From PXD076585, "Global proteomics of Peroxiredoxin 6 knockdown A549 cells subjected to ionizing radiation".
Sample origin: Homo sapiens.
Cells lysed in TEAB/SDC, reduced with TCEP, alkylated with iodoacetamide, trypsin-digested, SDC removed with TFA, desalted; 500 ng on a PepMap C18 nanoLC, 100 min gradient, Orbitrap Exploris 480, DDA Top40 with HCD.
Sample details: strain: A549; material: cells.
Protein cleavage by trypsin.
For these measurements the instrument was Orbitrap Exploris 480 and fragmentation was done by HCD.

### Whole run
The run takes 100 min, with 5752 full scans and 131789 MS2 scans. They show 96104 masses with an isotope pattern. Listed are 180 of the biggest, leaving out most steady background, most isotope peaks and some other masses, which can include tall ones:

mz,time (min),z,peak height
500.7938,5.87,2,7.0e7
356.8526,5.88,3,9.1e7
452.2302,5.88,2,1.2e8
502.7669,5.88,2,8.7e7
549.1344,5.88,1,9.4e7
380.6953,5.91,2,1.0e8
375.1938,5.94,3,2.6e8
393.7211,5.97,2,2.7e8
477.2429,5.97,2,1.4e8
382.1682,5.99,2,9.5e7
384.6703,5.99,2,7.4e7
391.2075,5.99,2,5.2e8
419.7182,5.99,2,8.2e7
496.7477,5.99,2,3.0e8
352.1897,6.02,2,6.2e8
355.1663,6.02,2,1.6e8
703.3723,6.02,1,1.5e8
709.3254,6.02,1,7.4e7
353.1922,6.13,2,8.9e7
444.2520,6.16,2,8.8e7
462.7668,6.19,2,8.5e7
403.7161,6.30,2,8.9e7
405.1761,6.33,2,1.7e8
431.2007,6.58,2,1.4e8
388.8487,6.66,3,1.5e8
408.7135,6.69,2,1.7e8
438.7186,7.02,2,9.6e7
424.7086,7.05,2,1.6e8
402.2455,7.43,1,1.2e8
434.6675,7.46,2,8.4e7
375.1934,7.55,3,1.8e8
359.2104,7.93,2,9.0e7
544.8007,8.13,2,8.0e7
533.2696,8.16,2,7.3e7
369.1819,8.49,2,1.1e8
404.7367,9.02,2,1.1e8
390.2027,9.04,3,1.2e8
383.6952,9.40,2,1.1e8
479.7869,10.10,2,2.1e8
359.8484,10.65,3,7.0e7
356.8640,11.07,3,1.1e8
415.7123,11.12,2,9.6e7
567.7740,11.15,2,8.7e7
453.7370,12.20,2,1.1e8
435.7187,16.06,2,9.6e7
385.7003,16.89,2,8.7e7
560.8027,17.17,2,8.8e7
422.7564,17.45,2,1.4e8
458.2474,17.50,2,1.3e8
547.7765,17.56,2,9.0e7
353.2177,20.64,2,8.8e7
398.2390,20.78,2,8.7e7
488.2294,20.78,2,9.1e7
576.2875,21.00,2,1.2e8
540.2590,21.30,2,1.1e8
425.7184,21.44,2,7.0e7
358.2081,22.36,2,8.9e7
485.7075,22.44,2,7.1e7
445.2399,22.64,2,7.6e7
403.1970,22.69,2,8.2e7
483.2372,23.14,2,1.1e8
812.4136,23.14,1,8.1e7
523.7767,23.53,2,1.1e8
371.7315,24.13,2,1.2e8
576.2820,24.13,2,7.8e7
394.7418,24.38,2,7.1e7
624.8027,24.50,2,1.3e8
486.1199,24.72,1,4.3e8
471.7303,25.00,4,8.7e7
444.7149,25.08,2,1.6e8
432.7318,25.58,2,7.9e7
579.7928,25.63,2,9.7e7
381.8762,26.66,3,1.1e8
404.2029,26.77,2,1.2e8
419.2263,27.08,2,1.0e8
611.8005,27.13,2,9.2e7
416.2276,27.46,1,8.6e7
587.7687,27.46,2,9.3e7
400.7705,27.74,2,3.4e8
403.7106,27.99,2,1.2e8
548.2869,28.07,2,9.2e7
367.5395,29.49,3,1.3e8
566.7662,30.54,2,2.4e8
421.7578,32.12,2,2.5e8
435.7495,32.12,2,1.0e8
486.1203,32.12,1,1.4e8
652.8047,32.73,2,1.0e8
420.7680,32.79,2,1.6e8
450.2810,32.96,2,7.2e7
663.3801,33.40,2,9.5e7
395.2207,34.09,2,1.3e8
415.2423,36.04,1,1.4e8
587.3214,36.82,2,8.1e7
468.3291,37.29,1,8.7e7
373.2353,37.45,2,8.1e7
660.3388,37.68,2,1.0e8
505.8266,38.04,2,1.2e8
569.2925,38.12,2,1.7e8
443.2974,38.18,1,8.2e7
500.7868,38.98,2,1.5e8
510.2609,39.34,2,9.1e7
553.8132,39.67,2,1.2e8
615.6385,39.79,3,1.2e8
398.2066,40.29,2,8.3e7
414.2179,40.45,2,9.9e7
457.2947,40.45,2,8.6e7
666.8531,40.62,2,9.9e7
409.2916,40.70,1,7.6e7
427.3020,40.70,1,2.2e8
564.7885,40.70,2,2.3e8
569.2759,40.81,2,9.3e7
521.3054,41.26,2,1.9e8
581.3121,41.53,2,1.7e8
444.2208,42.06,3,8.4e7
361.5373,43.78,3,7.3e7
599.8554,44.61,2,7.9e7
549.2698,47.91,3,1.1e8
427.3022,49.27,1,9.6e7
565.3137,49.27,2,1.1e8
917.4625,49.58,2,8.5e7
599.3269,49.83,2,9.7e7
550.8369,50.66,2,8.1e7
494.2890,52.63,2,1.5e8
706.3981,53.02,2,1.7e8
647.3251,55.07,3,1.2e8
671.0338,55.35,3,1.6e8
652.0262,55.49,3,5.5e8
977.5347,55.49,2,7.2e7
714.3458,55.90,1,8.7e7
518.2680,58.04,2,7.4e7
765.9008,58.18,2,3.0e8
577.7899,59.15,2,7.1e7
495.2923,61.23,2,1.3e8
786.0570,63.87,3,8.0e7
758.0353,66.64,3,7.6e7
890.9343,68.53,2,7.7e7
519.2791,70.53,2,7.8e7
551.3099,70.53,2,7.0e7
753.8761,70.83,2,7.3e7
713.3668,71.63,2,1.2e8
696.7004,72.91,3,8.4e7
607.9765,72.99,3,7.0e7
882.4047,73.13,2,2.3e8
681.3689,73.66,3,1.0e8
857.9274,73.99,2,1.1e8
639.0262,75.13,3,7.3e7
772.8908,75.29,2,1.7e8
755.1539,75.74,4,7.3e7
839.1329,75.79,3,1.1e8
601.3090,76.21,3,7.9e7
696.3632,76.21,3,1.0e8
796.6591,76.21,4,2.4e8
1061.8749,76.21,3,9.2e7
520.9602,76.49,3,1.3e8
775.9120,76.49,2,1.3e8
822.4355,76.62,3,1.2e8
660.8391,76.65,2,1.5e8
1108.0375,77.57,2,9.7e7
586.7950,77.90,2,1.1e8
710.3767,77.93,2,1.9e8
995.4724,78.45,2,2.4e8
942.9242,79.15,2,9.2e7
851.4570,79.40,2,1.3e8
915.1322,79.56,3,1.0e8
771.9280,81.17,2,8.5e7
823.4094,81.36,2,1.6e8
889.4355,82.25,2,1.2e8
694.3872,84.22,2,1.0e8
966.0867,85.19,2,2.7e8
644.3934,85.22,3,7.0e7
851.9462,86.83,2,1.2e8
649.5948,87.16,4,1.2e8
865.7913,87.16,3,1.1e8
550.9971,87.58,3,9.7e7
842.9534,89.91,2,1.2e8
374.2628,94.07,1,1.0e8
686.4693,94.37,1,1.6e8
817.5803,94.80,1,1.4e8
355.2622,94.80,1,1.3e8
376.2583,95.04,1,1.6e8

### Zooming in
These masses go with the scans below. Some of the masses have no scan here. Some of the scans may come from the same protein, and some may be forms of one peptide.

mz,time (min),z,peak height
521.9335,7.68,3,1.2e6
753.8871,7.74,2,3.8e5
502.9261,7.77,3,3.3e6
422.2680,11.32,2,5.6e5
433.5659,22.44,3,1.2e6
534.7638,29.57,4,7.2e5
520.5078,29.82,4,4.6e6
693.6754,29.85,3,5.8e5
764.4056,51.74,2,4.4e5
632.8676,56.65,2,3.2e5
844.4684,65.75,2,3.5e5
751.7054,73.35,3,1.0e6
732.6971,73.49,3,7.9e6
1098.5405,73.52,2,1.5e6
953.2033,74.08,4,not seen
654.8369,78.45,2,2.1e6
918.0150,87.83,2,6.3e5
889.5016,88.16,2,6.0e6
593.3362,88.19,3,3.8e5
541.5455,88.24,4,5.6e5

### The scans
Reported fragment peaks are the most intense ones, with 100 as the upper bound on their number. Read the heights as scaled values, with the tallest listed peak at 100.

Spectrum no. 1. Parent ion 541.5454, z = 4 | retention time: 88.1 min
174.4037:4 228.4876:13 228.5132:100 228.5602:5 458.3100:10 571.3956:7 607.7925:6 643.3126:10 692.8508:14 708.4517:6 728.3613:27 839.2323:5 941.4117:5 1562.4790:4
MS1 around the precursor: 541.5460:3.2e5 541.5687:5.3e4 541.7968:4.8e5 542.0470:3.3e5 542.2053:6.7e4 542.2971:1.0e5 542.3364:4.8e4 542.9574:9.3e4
Assigned peaks: 458.3100 y4; 571.3956 y5 +I; 708.4517 y6 +H; 607.7925 b10 2+; 643.3126 b11 2+ +A; 692.8508 b12 2+ +V; 728.3613 b13 2+ +A
Sequence: DRDSQRDLVEAVAHILGIR (probable)
Source protein: Fatty acid synthase (FASN, P49327)

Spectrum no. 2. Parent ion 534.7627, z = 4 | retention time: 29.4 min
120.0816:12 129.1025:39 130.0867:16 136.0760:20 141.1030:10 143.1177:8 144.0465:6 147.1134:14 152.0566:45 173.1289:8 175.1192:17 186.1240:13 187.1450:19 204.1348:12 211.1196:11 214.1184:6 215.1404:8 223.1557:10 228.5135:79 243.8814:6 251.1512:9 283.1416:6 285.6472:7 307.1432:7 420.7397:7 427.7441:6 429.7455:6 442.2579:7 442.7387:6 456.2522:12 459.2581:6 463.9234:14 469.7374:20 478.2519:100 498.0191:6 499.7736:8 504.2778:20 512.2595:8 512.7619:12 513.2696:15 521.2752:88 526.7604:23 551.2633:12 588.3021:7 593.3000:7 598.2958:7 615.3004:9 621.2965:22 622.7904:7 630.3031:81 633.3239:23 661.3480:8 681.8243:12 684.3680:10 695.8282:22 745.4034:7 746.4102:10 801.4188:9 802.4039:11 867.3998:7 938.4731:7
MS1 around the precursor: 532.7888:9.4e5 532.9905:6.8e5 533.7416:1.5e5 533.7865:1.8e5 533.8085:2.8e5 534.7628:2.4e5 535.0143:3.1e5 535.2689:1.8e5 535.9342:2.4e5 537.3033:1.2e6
Assigned peaks: 147.1134 y1 +K; 504.2778 y4 +DGK[+57.0215]; 633.3239 y5 +E; 746.4102 y6 +L; 801.4188 b7; 938.4731 b8 +H; 469.7374 b8 2+; 551.2633 b9 2+ +Y; 630.3031 b11 2+ +TG; 695.8282 b12 2+ +M; 129.1025 y1-H2O; 130.0867 y1-NH3; 615.3004 y5-H2O; 621.2965 b11-H2O 2+; 136.0760 immonium Y
Sequence: RGQTC[+57.0215]VVHYTGMLEDGK[+57.0215]K (unlikely) or RGQTC[+57.0215]VVHYTGMLED[+57.0215]GKK (unlikely)
Source protein: Peptidyl-prolyl cis-trans isomerase FKBP1A (FKBP1A, P62942), if the peptide is right

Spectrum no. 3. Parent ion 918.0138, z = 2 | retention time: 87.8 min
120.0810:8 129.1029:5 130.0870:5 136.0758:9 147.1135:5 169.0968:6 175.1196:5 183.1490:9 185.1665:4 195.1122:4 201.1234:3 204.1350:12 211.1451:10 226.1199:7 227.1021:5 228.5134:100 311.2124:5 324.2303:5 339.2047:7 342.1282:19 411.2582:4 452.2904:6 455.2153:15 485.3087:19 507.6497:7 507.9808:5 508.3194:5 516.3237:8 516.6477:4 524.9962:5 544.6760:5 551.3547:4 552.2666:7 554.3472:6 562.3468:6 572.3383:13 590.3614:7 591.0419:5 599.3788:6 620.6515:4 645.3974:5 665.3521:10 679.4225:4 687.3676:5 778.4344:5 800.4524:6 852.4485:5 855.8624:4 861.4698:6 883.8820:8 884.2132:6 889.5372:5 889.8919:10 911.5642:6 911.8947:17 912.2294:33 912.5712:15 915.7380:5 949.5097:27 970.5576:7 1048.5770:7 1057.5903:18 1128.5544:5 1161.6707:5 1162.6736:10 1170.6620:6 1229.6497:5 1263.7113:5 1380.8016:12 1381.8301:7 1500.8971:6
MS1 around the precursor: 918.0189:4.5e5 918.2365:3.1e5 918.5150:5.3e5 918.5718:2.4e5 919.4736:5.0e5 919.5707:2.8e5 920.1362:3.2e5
Assigned peaks: nothing assigned
Sequence: no peptide assigned

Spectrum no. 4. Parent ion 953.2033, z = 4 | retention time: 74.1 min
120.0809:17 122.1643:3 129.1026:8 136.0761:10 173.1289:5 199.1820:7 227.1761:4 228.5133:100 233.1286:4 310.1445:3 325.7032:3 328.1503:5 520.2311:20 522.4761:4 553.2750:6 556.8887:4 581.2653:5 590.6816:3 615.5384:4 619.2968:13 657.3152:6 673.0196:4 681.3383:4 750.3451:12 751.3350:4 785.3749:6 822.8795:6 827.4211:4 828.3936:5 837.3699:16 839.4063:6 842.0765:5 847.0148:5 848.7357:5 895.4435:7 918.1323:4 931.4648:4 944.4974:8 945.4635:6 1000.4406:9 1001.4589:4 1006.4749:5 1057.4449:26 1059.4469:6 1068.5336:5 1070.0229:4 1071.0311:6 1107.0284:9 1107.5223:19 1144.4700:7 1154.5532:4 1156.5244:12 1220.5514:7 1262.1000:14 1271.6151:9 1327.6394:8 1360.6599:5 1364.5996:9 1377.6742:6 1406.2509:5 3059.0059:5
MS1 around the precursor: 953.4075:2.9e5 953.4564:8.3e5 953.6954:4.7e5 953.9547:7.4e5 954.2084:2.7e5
Assigned peaks: 520.2311 y4; 619.2968 y5 +V; 750.3451 y6 +M; 837.3699 y7 +S; 1000.4406 y8 +Y; 1057.4449 y9 +G; 1156.5244 y10 +V; 1070.0229 y19 2+; 553.2750 b6; 895.4435 b9 +WVG; 1107.5223 b22 2+; 1220.5514 b24 2+ +PE; 1327.6394 b26 2+ +TL; 1262.1000 b25-H2O 2+; 328.1503 PET internal; 136.0761 immonium Y
Sequence: GTHTGVWVGVSGSETSEALSRDPETLVGYSMVGC[+57.0215]QR (probable)
Source protein: Fatty acid synthase (FASN, P49327)

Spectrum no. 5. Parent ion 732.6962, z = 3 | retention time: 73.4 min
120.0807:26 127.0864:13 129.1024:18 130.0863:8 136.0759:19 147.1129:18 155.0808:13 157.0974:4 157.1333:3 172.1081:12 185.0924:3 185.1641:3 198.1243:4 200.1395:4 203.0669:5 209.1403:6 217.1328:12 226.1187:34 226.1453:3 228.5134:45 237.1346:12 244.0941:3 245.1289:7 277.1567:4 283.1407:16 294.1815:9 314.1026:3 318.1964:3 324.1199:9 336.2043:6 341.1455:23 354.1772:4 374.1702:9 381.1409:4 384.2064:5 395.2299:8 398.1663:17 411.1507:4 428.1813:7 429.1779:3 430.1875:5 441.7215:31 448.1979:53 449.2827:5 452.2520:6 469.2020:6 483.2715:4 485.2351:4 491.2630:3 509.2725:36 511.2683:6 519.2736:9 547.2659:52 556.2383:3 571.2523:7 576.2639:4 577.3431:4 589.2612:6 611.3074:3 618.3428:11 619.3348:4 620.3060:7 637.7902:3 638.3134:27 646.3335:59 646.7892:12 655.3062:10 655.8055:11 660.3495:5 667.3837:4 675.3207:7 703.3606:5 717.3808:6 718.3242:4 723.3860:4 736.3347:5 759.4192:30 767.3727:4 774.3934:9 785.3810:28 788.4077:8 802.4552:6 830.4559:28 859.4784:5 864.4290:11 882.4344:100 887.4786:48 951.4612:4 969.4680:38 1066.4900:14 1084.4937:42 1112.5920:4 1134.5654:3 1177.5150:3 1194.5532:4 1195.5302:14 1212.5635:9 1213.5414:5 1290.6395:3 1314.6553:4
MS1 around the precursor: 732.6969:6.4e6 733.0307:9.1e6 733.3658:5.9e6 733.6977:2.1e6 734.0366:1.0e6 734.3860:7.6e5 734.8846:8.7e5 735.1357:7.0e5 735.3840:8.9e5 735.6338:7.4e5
Assigned peaks: 147.1129 y1 +K; 294.1815 y2 +F; 395.2299 y3 +T; 452.2520 y4 +G; 509.2725 y5 +G; 638.3134 y6 +E; 785.3810 y7 +F; 882.4344 y8 +P; 441.7215 y8 2+; 969.4680 y9 +S; 485.2351 y9 2+; 1084.4937 y10 +D; 1212.5635 y11 +Q; 655.3062 y12 2+ +P; 448.1979 b3 +YFH; 547.2659 b4 +V; 646.3335 b5 +V; 759.4192 b6 +I; 830.4559 b7 +A; 887.4786 b8 +G; 1112.5920 b10 +PQ; 1314.6553 b12 +DS; 129.1024 y1-H2O; 130.0863 y1-NH3; 277.1567 y2-NH3; 491.2630 y5-H2O; 620.3060 y6-H2O; 767.3727 y7-H2O; 864.4290 y8-H2O; 951.4612 y9-H2O; 1066.4900 y10-H2O; 1194.5532 y11-H2O; 1195.5302 y11-NH3; 646.7892 y12-NH3 2+; 430.1875 b3-H2O; 283.1407 a2; 519.2736 a4; 618.3428 a5; 859.4784 a8; 127.0864 GP-CO internal; 155.0808 GP internal; 157.0974 SP-CO internal; 185.0924 SP internal; 198.1243 PQ-CO internal; 203.0669 DS internal; 209.1403 HV-CO internal; 217.1328 PF-CO internal; 226.1187 PQ internal; 237.1346 HV internal; 244.0941 QD internal; 245.1289 PF internal; 336.2043 HVV internal; 341.1455 PQD internal; 354.1772 AGPQ internal; 374.1702 PFE internal; 384.2064 FHV internal; 398.1663 GPQD internal; 483.2715 FHVV internal; 589.2612 PFEGGT internal; 120.0807 immonium F; 136.0759 immonium Y; 655.8055 y12 2+ isotope
Sequence: YFHVVIAGPQDSPFEGGTFK (confident)
Source protein: Ubiquitin-conjugating enzyme E2 N (UBE2N, P61088)

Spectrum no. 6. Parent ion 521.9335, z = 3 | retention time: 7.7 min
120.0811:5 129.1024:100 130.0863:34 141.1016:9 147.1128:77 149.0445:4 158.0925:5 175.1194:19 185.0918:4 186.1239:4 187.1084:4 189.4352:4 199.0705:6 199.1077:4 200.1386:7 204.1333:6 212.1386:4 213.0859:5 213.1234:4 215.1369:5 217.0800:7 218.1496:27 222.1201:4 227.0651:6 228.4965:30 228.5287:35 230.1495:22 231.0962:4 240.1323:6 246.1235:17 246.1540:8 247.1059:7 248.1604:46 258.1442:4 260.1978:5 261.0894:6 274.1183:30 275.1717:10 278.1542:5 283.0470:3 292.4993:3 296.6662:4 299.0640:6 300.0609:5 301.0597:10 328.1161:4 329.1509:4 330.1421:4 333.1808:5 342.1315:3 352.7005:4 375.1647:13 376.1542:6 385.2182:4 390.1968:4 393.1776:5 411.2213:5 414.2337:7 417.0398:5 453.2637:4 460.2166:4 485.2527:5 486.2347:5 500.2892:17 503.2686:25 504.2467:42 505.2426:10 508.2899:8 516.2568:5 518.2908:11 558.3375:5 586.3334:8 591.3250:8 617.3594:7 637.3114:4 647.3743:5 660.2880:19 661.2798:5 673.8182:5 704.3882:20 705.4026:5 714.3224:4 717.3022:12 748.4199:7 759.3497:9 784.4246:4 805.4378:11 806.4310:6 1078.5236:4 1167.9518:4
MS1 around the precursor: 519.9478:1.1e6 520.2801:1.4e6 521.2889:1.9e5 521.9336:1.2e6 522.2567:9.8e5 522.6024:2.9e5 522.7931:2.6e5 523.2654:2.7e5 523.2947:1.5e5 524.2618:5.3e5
Assigned peaks: 147.1128 y1 +K; 218.1496 y2 +A; 390.1968 y3 +D[+57.0215]; 518.2908 y4 +K; 617.3594 y5 +V; 704.3882 y6 +S; 352.7005 y6 2+; 805.4378 y7 +T; 258.1442 b2 +KE; 660.2880 b6; 759.3497 b7 +V; 673.8182 b12 2+; 129.1024 y1-H2O; 130.0863 y1-NH3; 200.1386 y2-H2O; 240.1323 b2-H2O; 230.1495 a2; 516.2568 parent-NH3 3+
Sequence: KETEGDVTSVKD[+57.0215]AK (possible) or KETEGDVTSVK[+57.0215]DAK (unlikely)
Source protein: T-complex protein 1 subunit theta (CCT8, P50990), if the peptide is right

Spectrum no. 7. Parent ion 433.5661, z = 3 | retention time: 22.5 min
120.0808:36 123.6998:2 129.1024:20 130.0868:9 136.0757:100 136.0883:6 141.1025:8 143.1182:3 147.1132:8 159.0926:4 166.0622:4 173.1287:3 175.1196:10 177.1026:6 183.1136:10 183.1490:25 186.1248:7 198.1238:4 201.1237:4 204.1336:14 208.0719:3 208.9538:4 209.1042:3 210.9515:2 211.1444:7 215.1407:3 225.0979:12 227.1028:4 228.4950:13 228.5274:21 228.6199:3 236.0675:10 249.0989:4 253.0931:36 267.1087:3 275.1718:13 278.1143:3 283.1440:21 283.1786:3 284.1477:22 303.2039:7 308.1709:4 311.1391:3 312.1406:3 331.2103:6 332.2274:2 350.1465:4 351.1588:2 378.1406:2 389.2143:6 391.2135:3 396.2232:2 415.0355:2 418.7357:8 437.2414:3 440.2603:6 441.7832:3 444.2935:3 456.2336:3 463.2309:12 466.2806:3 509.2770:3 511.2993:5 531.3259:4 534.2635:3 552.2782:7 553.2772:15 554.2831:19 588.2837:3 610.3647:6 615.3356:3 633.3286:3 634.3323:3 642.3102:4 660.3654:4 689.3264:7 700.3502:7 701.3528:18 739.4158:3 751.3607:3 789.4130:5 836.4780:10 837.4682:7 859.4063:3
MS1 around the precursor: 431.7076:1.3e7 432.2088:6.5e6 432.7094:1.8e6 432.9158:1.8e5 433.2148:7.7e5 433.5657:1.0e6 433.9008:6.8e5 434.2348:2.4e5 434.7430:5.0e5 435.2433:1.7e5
Assigned peaks: 147.1132 y1 +K; 440.2603 y3 +H[+57.0215]V; 511.2993 y4 +A; 610.3647 y5 +V; 739.4158 y6 +E; 418.7357 y7 2+ +P; 253.0931 b2 +DH; 350.1465 b3 +P; 463.2309 b4 +L; 689.3264 b6 +PE; 129.1024 y1-H2O; 130.0868 y1-NH3; 225.0979 a2
Sequence: DHPLPEVAH[+57.0215]VK (possible) or DHPLPEVAHVK[+57.0215] (unlikely)
Source protein: Cytochrome c oxidase subunit 4 isoform 1, mitochondrial (COX4I1, P13073), if the peptide is right

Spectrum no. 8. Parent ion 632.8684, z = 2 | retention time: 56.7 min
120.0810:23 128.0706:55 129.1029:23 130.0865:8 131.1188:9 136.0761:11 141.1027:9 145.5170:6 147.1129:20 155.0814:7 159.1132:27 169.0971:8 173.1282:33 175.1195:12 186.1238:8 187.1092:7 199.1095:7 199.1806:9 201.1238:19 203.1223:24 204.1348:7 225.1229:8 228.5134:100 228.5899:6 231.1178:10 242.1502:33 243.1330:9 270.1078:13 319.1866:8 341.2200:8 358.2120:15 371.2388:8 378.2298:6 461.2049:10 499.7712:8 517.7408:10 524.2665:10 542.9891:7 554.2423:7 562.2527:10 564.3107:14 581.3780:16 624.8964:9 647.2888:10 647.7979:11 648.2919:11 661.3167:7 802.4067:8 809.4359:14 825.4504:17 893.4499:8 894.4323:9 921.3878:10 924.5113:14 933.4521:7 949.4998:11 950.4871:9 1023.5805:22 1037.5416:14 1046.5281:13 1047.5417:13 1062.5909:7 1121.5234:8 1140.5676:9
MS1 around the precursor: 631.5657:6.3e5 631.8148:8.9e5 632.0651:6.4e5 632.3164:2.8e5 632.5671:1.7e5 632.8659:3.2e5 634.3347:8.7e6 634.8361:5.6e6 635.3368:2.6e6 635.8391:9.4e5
Assigned peaks: 175.1195 y1 +R; 371.2388 y3 +PV; 581.3780 y5 +PL; 825.4504 y7 +DQ[+0.9840]; 924.5113 y8 +V; 1023.5805 y9 +V; 242.1502 b2 +LQ; 341.2200 b3 +V; 225.1229 b2-NH3
Sequence: LQVVDQ[+0.9840]PLPVR (confident)
Source protein: Fatty acid synthase (FASN, P49327)

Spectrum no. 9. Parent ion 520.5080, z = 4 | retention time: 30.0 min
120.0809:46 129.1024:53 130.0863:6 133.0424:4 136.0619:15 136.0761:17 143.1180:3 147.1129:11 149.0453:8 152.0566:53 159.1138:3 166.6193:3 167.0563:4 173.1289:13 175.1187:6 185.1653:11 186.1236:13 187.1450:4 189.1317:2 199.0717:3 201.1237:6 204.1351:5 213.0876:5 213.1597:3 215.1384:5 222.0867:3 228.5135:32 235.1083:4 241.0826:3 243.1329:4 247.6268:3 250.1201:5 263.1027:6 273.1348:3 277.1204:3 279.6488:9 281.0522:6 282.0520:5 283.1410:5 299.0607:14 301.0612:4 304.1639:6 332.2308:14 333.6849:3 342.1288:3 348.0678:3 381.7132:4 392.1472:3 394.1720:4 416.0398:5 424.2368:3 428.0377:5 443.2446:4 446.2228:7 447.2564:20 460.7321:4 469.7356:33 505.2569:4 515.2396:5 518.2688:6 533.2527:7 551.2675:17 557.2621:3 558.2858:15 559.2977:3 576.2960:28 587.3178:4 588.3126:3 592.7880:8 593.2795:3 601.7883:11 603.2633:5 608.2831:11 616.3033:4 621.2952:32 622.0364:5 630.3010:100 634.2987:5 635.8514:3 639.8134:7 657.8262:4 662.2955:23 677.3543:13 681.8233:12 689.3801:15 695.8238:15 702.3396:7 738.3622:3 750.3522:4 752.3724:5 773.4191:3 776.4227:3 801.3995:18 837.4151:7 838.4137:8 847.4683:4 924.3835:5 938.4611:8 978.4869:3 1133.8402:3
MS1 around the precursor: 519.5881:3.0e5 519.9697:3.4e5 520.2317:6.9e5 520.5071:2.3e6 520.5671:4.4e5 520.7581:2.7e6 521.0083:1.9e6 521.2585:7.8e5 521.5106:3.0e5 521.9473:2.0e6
Assigned peaks: 147.1129 y1 +K; 332.2308 y3 +GK; 166.6193 y3 2+; 447.2564 y4 +D; 576.2960 y5 +E; 689.3801 y6 +L; 978.4869 y9 +TGM; 639.8134 y11 2+ +HY; 443.2446 b4; 603.2633 b5 +C[+57.0215]; 702.3396 b6 +V; 801.3995 b7 +V; 938.4611 b8 +H; 469.7356 b8 2+; 551.2675 b9 2+ +Y; 601.7883 b10 2+ +T; 630.3010 b11 2+ +G; 695.8238 b12 2+ +M; 752.3724 b13 2+ +L; 129.1024 y1-H2O; 130.0863 y1-NH3; 558.2858 y5-H2O; 279.6488 y5-H2O 2+; 460.7321 b8-H2O 2+; 592.7880 b10-H2O 2+; 593.2795 b10-NH3 2+; 621.2952 b11-H2O 2+; 186.1236 GK internal; 215.1384 LE-CO internal; 243.1329 LE internal; 133.0424 immonium C(cam); 136.0761 immonium Y
Sequence: RGQTC[+57.0215]VVHYTGMLEDGKK (confident)
Source protein: Peptidyl-prolyl cis-trans isomerase FKBP1A (FKBP1A, P62942)

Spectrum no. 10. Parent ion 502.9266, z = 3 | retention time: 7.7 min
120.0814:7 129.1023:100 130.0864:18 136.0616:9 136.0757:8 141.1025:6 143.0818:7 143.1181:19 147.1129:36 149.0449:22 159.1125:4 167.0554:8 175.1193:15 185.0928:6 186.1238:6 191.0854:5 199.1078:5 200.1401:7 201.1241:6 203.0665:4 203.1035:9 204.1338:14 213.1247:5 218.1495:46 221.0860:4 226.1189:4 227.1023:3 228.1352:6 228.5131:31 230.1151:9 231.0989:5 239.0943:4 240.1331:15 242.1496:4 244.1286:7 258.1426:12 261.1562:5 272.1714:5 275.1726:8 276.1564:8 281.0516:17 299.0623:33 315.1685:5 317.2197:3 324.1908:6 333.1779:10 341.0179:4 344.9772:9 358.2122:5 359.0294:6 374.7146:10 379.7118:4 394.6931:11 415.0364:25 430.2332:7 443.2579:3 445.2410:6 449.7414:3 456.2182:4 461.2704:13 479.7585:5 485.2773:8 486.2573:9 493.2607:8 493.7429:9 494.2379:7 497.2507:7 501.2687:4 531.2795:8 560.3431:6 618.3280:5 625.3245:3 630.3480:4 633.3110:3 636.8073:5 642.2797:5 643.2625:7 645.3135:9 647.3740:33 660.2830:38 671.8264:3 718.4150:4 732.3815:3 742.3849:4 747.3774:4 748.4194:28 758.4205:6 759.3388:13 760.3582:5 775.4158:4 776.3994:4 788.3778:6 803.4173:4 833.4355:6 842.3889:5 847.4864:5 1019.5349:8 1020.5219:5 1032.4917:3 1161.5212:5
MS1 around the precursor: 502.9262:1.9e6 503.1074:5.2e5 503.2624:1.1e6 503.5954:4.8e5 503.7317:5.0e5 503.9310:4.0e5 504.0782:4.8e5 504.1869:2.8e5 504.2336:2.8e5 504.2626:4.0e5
Assigned peaks: 147.1129 y1 +K; 218.1495 y2 +A; 333.1779 y3 +D; 461.2704 y4 +K; 560.3431 y5 +V; 647.3740 y6 +S; 324.1908 y6 2+; 748.4194 y7 +T; 374.7146 y7 2+; 847.4864 y8 +V; 1019.5349 y10 +GD; 625.3245 y12 2+ +TE; 258.1426 b2 +KE; 660.2830 b6; 759.3388 b7 +V; 645.3135 b12 2+; 129.1023 y1-H2O; 130.0864 y1-NH3; 200.1401 y2-H2O; 201.1241 y2-NH3; 315.1685 y3-H2O; 443.2579 y4-H2O; 630.3480 y6-NH3; 501.2687 y10-H2O 2+; 240.1331 b2-H2O; 642.2797 b6-H2O; 643.2625 b6-NH3; 842.3889 b8-H2O; 636.8073 b12-NH3 2+; 671.8264 b13-H2O 2+; 497.2507 parent-NH3 3+
Sequence: KETEGDVTSVKDAK (confident)
Source protein: T-complex protein 1 subunit theta (CCT8, P50990)

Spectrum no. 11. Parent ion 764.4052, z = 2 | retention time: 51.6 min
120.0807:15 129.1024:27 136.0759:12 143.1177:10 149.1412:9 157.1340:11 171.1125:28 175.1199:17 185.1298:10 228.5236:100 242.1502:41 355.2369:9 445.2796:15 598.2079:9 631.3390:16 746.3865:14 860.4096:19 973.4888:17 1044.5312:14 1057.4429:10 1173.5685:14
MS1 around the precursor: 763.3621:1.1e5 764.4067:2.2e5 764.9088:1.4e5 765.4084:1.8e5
Assigned peaks: 631.3390 y5; 860.4096 y7 +ND; 973.4888 y8 +L; 1044.5312 y9 +A; 1173.5685 y10 +E; 171.1125 b2 +VA; 242.1502 b3 +A; 355.2369 b4 +I; 129.1024 y1-H2O; 143.1177 a2; 157.1340 AI-CO internal; 185.1298 AI internal
Sequence: VAAIEALNDGE[+57.0215]LQK (possible) or VAAIEALNDGELQK[+57.0215] (unlikely)
Source protein: Hsc70-interacting protein (ST13, P50502) (or a close relative), if the peptide is right

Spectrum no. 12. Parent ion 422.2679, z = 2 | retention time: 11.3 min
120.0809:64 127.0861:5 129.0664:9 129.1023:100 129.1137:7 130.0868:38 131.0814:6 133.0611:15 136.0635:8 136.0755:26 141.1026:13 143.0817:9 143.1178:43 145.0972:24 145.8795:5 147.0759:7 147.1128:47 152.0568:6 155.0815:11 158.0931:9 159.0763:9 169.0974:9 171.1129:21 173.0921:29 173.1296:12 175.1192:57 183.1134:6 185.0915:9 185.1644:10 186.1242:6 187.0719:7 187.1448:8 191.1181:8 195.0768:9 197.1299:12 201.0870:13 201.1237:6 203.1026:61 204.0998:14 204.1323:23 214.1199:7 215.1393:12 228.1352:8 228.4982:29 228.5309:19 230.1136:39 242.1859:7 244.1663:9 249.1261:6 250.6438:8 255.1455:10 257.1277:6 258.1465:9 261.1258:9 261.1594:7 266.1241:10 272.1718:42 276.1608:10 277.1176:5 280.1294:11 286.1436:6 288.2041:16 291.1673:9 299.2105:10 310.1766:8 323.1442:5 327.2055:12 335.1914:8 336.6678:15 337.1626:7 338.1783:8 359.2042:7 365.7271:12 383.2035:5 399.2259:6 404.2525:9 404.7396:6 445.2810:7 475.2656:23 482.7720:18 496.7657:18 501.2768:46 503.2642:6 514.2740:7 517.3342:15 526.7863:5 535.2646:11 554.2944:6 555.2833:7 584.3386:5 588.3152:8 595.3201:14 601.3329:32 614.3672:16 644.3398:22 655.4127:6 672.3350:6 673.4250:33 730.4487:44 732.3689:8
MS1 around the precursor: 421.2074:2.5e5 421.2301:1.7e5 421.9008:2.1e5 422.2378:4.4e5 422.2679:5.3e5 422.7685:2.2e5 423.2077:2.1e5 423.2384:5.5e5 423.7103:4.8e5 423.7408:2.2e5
Assigned peaks: 147.1128 y1 +K; 276.1608 y2 +E; 404.2525 y3 +K; 517.3342 y4 +I; 673.4250 y6 +GV; 730.4487 y7 +G; 365.7271 y7 2+; 171.1129 b2 +LG; 228.1352 b3 +G; 327.2055 b4 +V; 129.1023 y1-H2O; 130.0868 y1-NH3; 258.1465 y2-H2O; 655.4127 y6-H2O; 143.1178 a2; 299.2105 a4
Sequence: LGGVIKEK (confident)
Source protein: Nucleolar protein 58 (NOP58, Q9Y2X3)

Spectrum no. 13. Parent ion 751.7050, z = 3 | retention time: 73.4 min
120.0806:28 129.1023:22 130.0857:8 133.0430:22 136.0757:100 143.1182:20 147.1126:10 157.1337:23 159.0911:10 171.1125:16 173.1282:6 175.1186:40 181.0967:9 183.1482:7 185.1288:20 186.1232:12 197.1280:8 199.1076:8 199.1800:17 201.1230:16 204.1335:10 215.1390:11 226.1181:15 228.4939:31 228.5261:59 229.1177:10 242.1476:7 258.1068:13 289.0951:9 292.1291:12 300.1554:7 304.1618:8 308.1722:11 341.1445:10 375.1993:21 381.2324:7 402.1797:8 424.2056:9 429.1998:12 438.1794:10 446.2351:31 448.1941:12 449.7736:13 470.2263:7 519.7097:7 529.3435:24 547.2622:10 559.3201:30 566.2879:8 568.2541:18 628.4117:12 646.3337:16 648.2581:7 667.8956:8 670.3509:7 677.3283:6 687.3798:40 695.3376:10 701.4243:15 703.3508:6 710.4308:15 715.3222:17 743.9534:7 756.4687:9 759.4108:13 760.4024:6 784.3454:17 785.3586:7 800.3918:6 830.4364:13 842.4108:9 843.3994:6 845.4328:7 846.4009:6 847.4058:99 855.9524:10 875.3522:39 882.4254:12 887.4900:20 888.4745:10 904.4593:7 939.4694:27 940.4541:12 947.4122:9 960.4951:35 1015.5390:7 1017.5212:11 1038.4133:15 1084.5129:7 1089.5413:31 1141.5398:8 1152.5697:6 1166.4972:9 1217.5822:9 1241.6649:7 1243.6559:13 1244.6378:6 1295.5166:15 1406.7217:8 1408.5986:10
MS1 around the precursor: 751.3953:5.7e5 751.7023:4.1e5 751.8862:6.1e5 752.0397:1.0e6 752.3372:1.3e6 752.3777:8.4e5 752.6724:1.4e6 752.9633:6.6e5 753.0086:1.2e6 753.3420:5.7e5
Assigned peaks: nothing assigned
Sequence: unknown

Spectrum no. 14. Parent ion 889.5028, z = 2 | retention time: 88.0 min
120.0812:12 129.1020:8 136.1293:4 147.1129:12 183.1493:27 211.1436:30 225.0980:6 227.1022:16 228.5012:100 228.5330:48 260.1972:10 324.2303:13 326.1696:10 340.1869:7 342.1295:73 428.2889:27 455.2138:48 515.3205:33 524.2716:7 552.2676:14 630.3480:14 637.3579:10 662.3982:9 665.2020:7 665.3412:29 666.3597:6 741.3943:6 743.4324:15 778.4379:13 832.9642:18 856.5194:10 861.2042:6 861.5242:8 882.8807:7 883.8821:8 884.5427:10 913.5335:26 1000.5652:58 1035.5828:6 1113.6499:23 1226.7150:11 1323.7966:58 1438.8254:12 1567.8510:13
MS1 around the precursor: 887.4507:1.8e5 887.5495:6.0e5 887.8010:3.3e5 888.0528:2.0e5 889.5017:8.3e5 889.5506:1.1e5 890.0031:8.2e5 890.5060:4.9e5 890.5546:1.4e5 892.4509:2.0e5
Assigned peaks: 147.1129 y1 +K; 260.1972 y2 +L; 428.2889 y4 +PA; 515.3205 y5 +S; 630.3480 y6 +D; 743.4324 y7 +L; 856.5194 y8 +L; 913.5335 y9 +G; 1000.5652 y10 +S; 1113.6499 y11 +L; 1226.7150 y12 +L; 1323.7966 y13 +P; 662.3982 y13 2+; 1438.8254 y14 +D; 1567.8510 y15 +E; 832.9642 y16 2+ +P; 211.1436 b2 +LP; 340.1869 b3 +E; 455.2138 b4 +D; 552.2676 b5 +P; 665.3412 b6 +L; 778.4379 b7 +L; 1035.5828 b10 +SGL; 129.1020 y1-H2O; 183.1493 a2; 524.2716 a5; 637.3579 a6; 227.1022 PE internal; 324.2303 PLL internal; 326.1696 DPL internal; 342.1295 PED internal
Sequence: LPEDPLLSGLLDSPALK (confident)
Source protein: Fatty acid synthase (FASN, P49327)

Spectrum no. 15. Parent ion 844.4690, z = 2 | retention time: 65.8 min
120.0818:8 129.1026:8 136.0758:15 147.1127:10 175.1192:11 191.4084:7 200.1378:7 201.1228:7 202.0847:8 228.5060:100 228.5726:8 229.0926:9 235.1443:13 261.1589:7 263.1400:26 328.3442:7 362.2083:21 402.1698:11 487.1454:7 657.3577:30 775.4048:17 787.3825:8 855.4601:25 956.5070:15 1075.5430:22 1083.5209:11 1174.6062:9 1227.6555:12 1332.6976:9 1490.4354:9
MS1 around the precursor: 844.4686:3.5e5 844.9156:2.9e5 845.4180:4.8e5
Assigned peaks: 147.1127 y1 +K; 657.3577 y6; 855.4601 y8 +PT; 956.5070 y9 +T; 1227.6555 y12 +TGI; 263.1400 b2 +YV; 362.2083 b3 +V; 129.1026 y1-H2O; 235.1443 a2; 136.0758 immonium Y
Sequence: YVVVTGITPTPLGE[+57.0215]GK (unlikely)
Source protein: C-1-tetrahydrofolate synthase, cytoplasmic (MTHFD1, P11586), if the peptide is right

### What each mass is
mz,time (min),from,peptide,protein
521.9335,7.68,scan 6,KETEGDVTSVKD[+57.0215]AK (only a guess),"CCT8, if the peptide is right"
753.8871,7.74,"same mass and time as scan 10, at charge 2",KETEGDVTSVKDAK,CCT8
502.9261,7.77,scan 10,KETEGDVTSVKDAK,CCT8
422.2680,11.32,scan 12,LGGVIKEK,NOP58
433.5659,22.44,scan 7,DHPLPEVAH[+57.0215]VK (only a guess),"COX4I1, if the peptide is right"
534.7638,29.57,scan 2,RGQTC[+57.0215]VVHYTGMLEDGK[+57.0215]K (only a guess),"FKBP1A, if the peptide is right"
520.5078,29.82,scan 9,RGQTC[+57.0215]VVHYTGMLEDGKK,FKBP1A
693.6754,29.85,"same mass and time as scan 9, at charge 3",RGQTC[+57.0215]VVHYTGMLEDGKK,FKBP1A
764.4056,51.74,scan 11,VAAIEALNDGE[+57.0215]LQK (uncertain),"ST13 (or a close relative), if the peptide is right"
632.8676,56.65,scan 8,LQVVDQ[+0.9840]PLPVR,FASN
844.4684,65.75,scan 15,YVVVTGITPTPLGE[+57.0215]GK (only a guess),"MTHFD1, if the peptide is right"
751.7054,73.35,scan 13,unlabelled,-
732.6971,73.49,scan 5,YFHVVIAGPQDSPFEGGTFK,UBE2N
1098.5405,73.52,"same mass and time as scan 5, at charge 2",YFHVVIAGPQDSPFEGGTFK,UBE2N
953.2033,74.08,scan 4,GTHTGVWVGVSGSETSEALSRDPETLVGYSMVGC[+57.0215]QR,FASN
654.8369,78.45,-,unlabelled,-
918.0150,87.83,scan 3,unlabelled,-
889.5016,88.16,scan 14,LPEDPLLSGLLDSPALK,FASN
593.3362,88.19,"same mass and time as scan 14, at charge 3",LPEDPLLSGLLDSPALK,FASN
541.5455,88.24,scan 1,DRDSQRDLVEAVAHILGIR,FASN

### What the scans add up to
- Scans 1, 4, 8 and 14: 4 peptides of Fatty acid synthase (FASN, P49327). These scans cover residues 102-137, 374-384, 1209-1225 and 2120-2138 of its 2511 residues.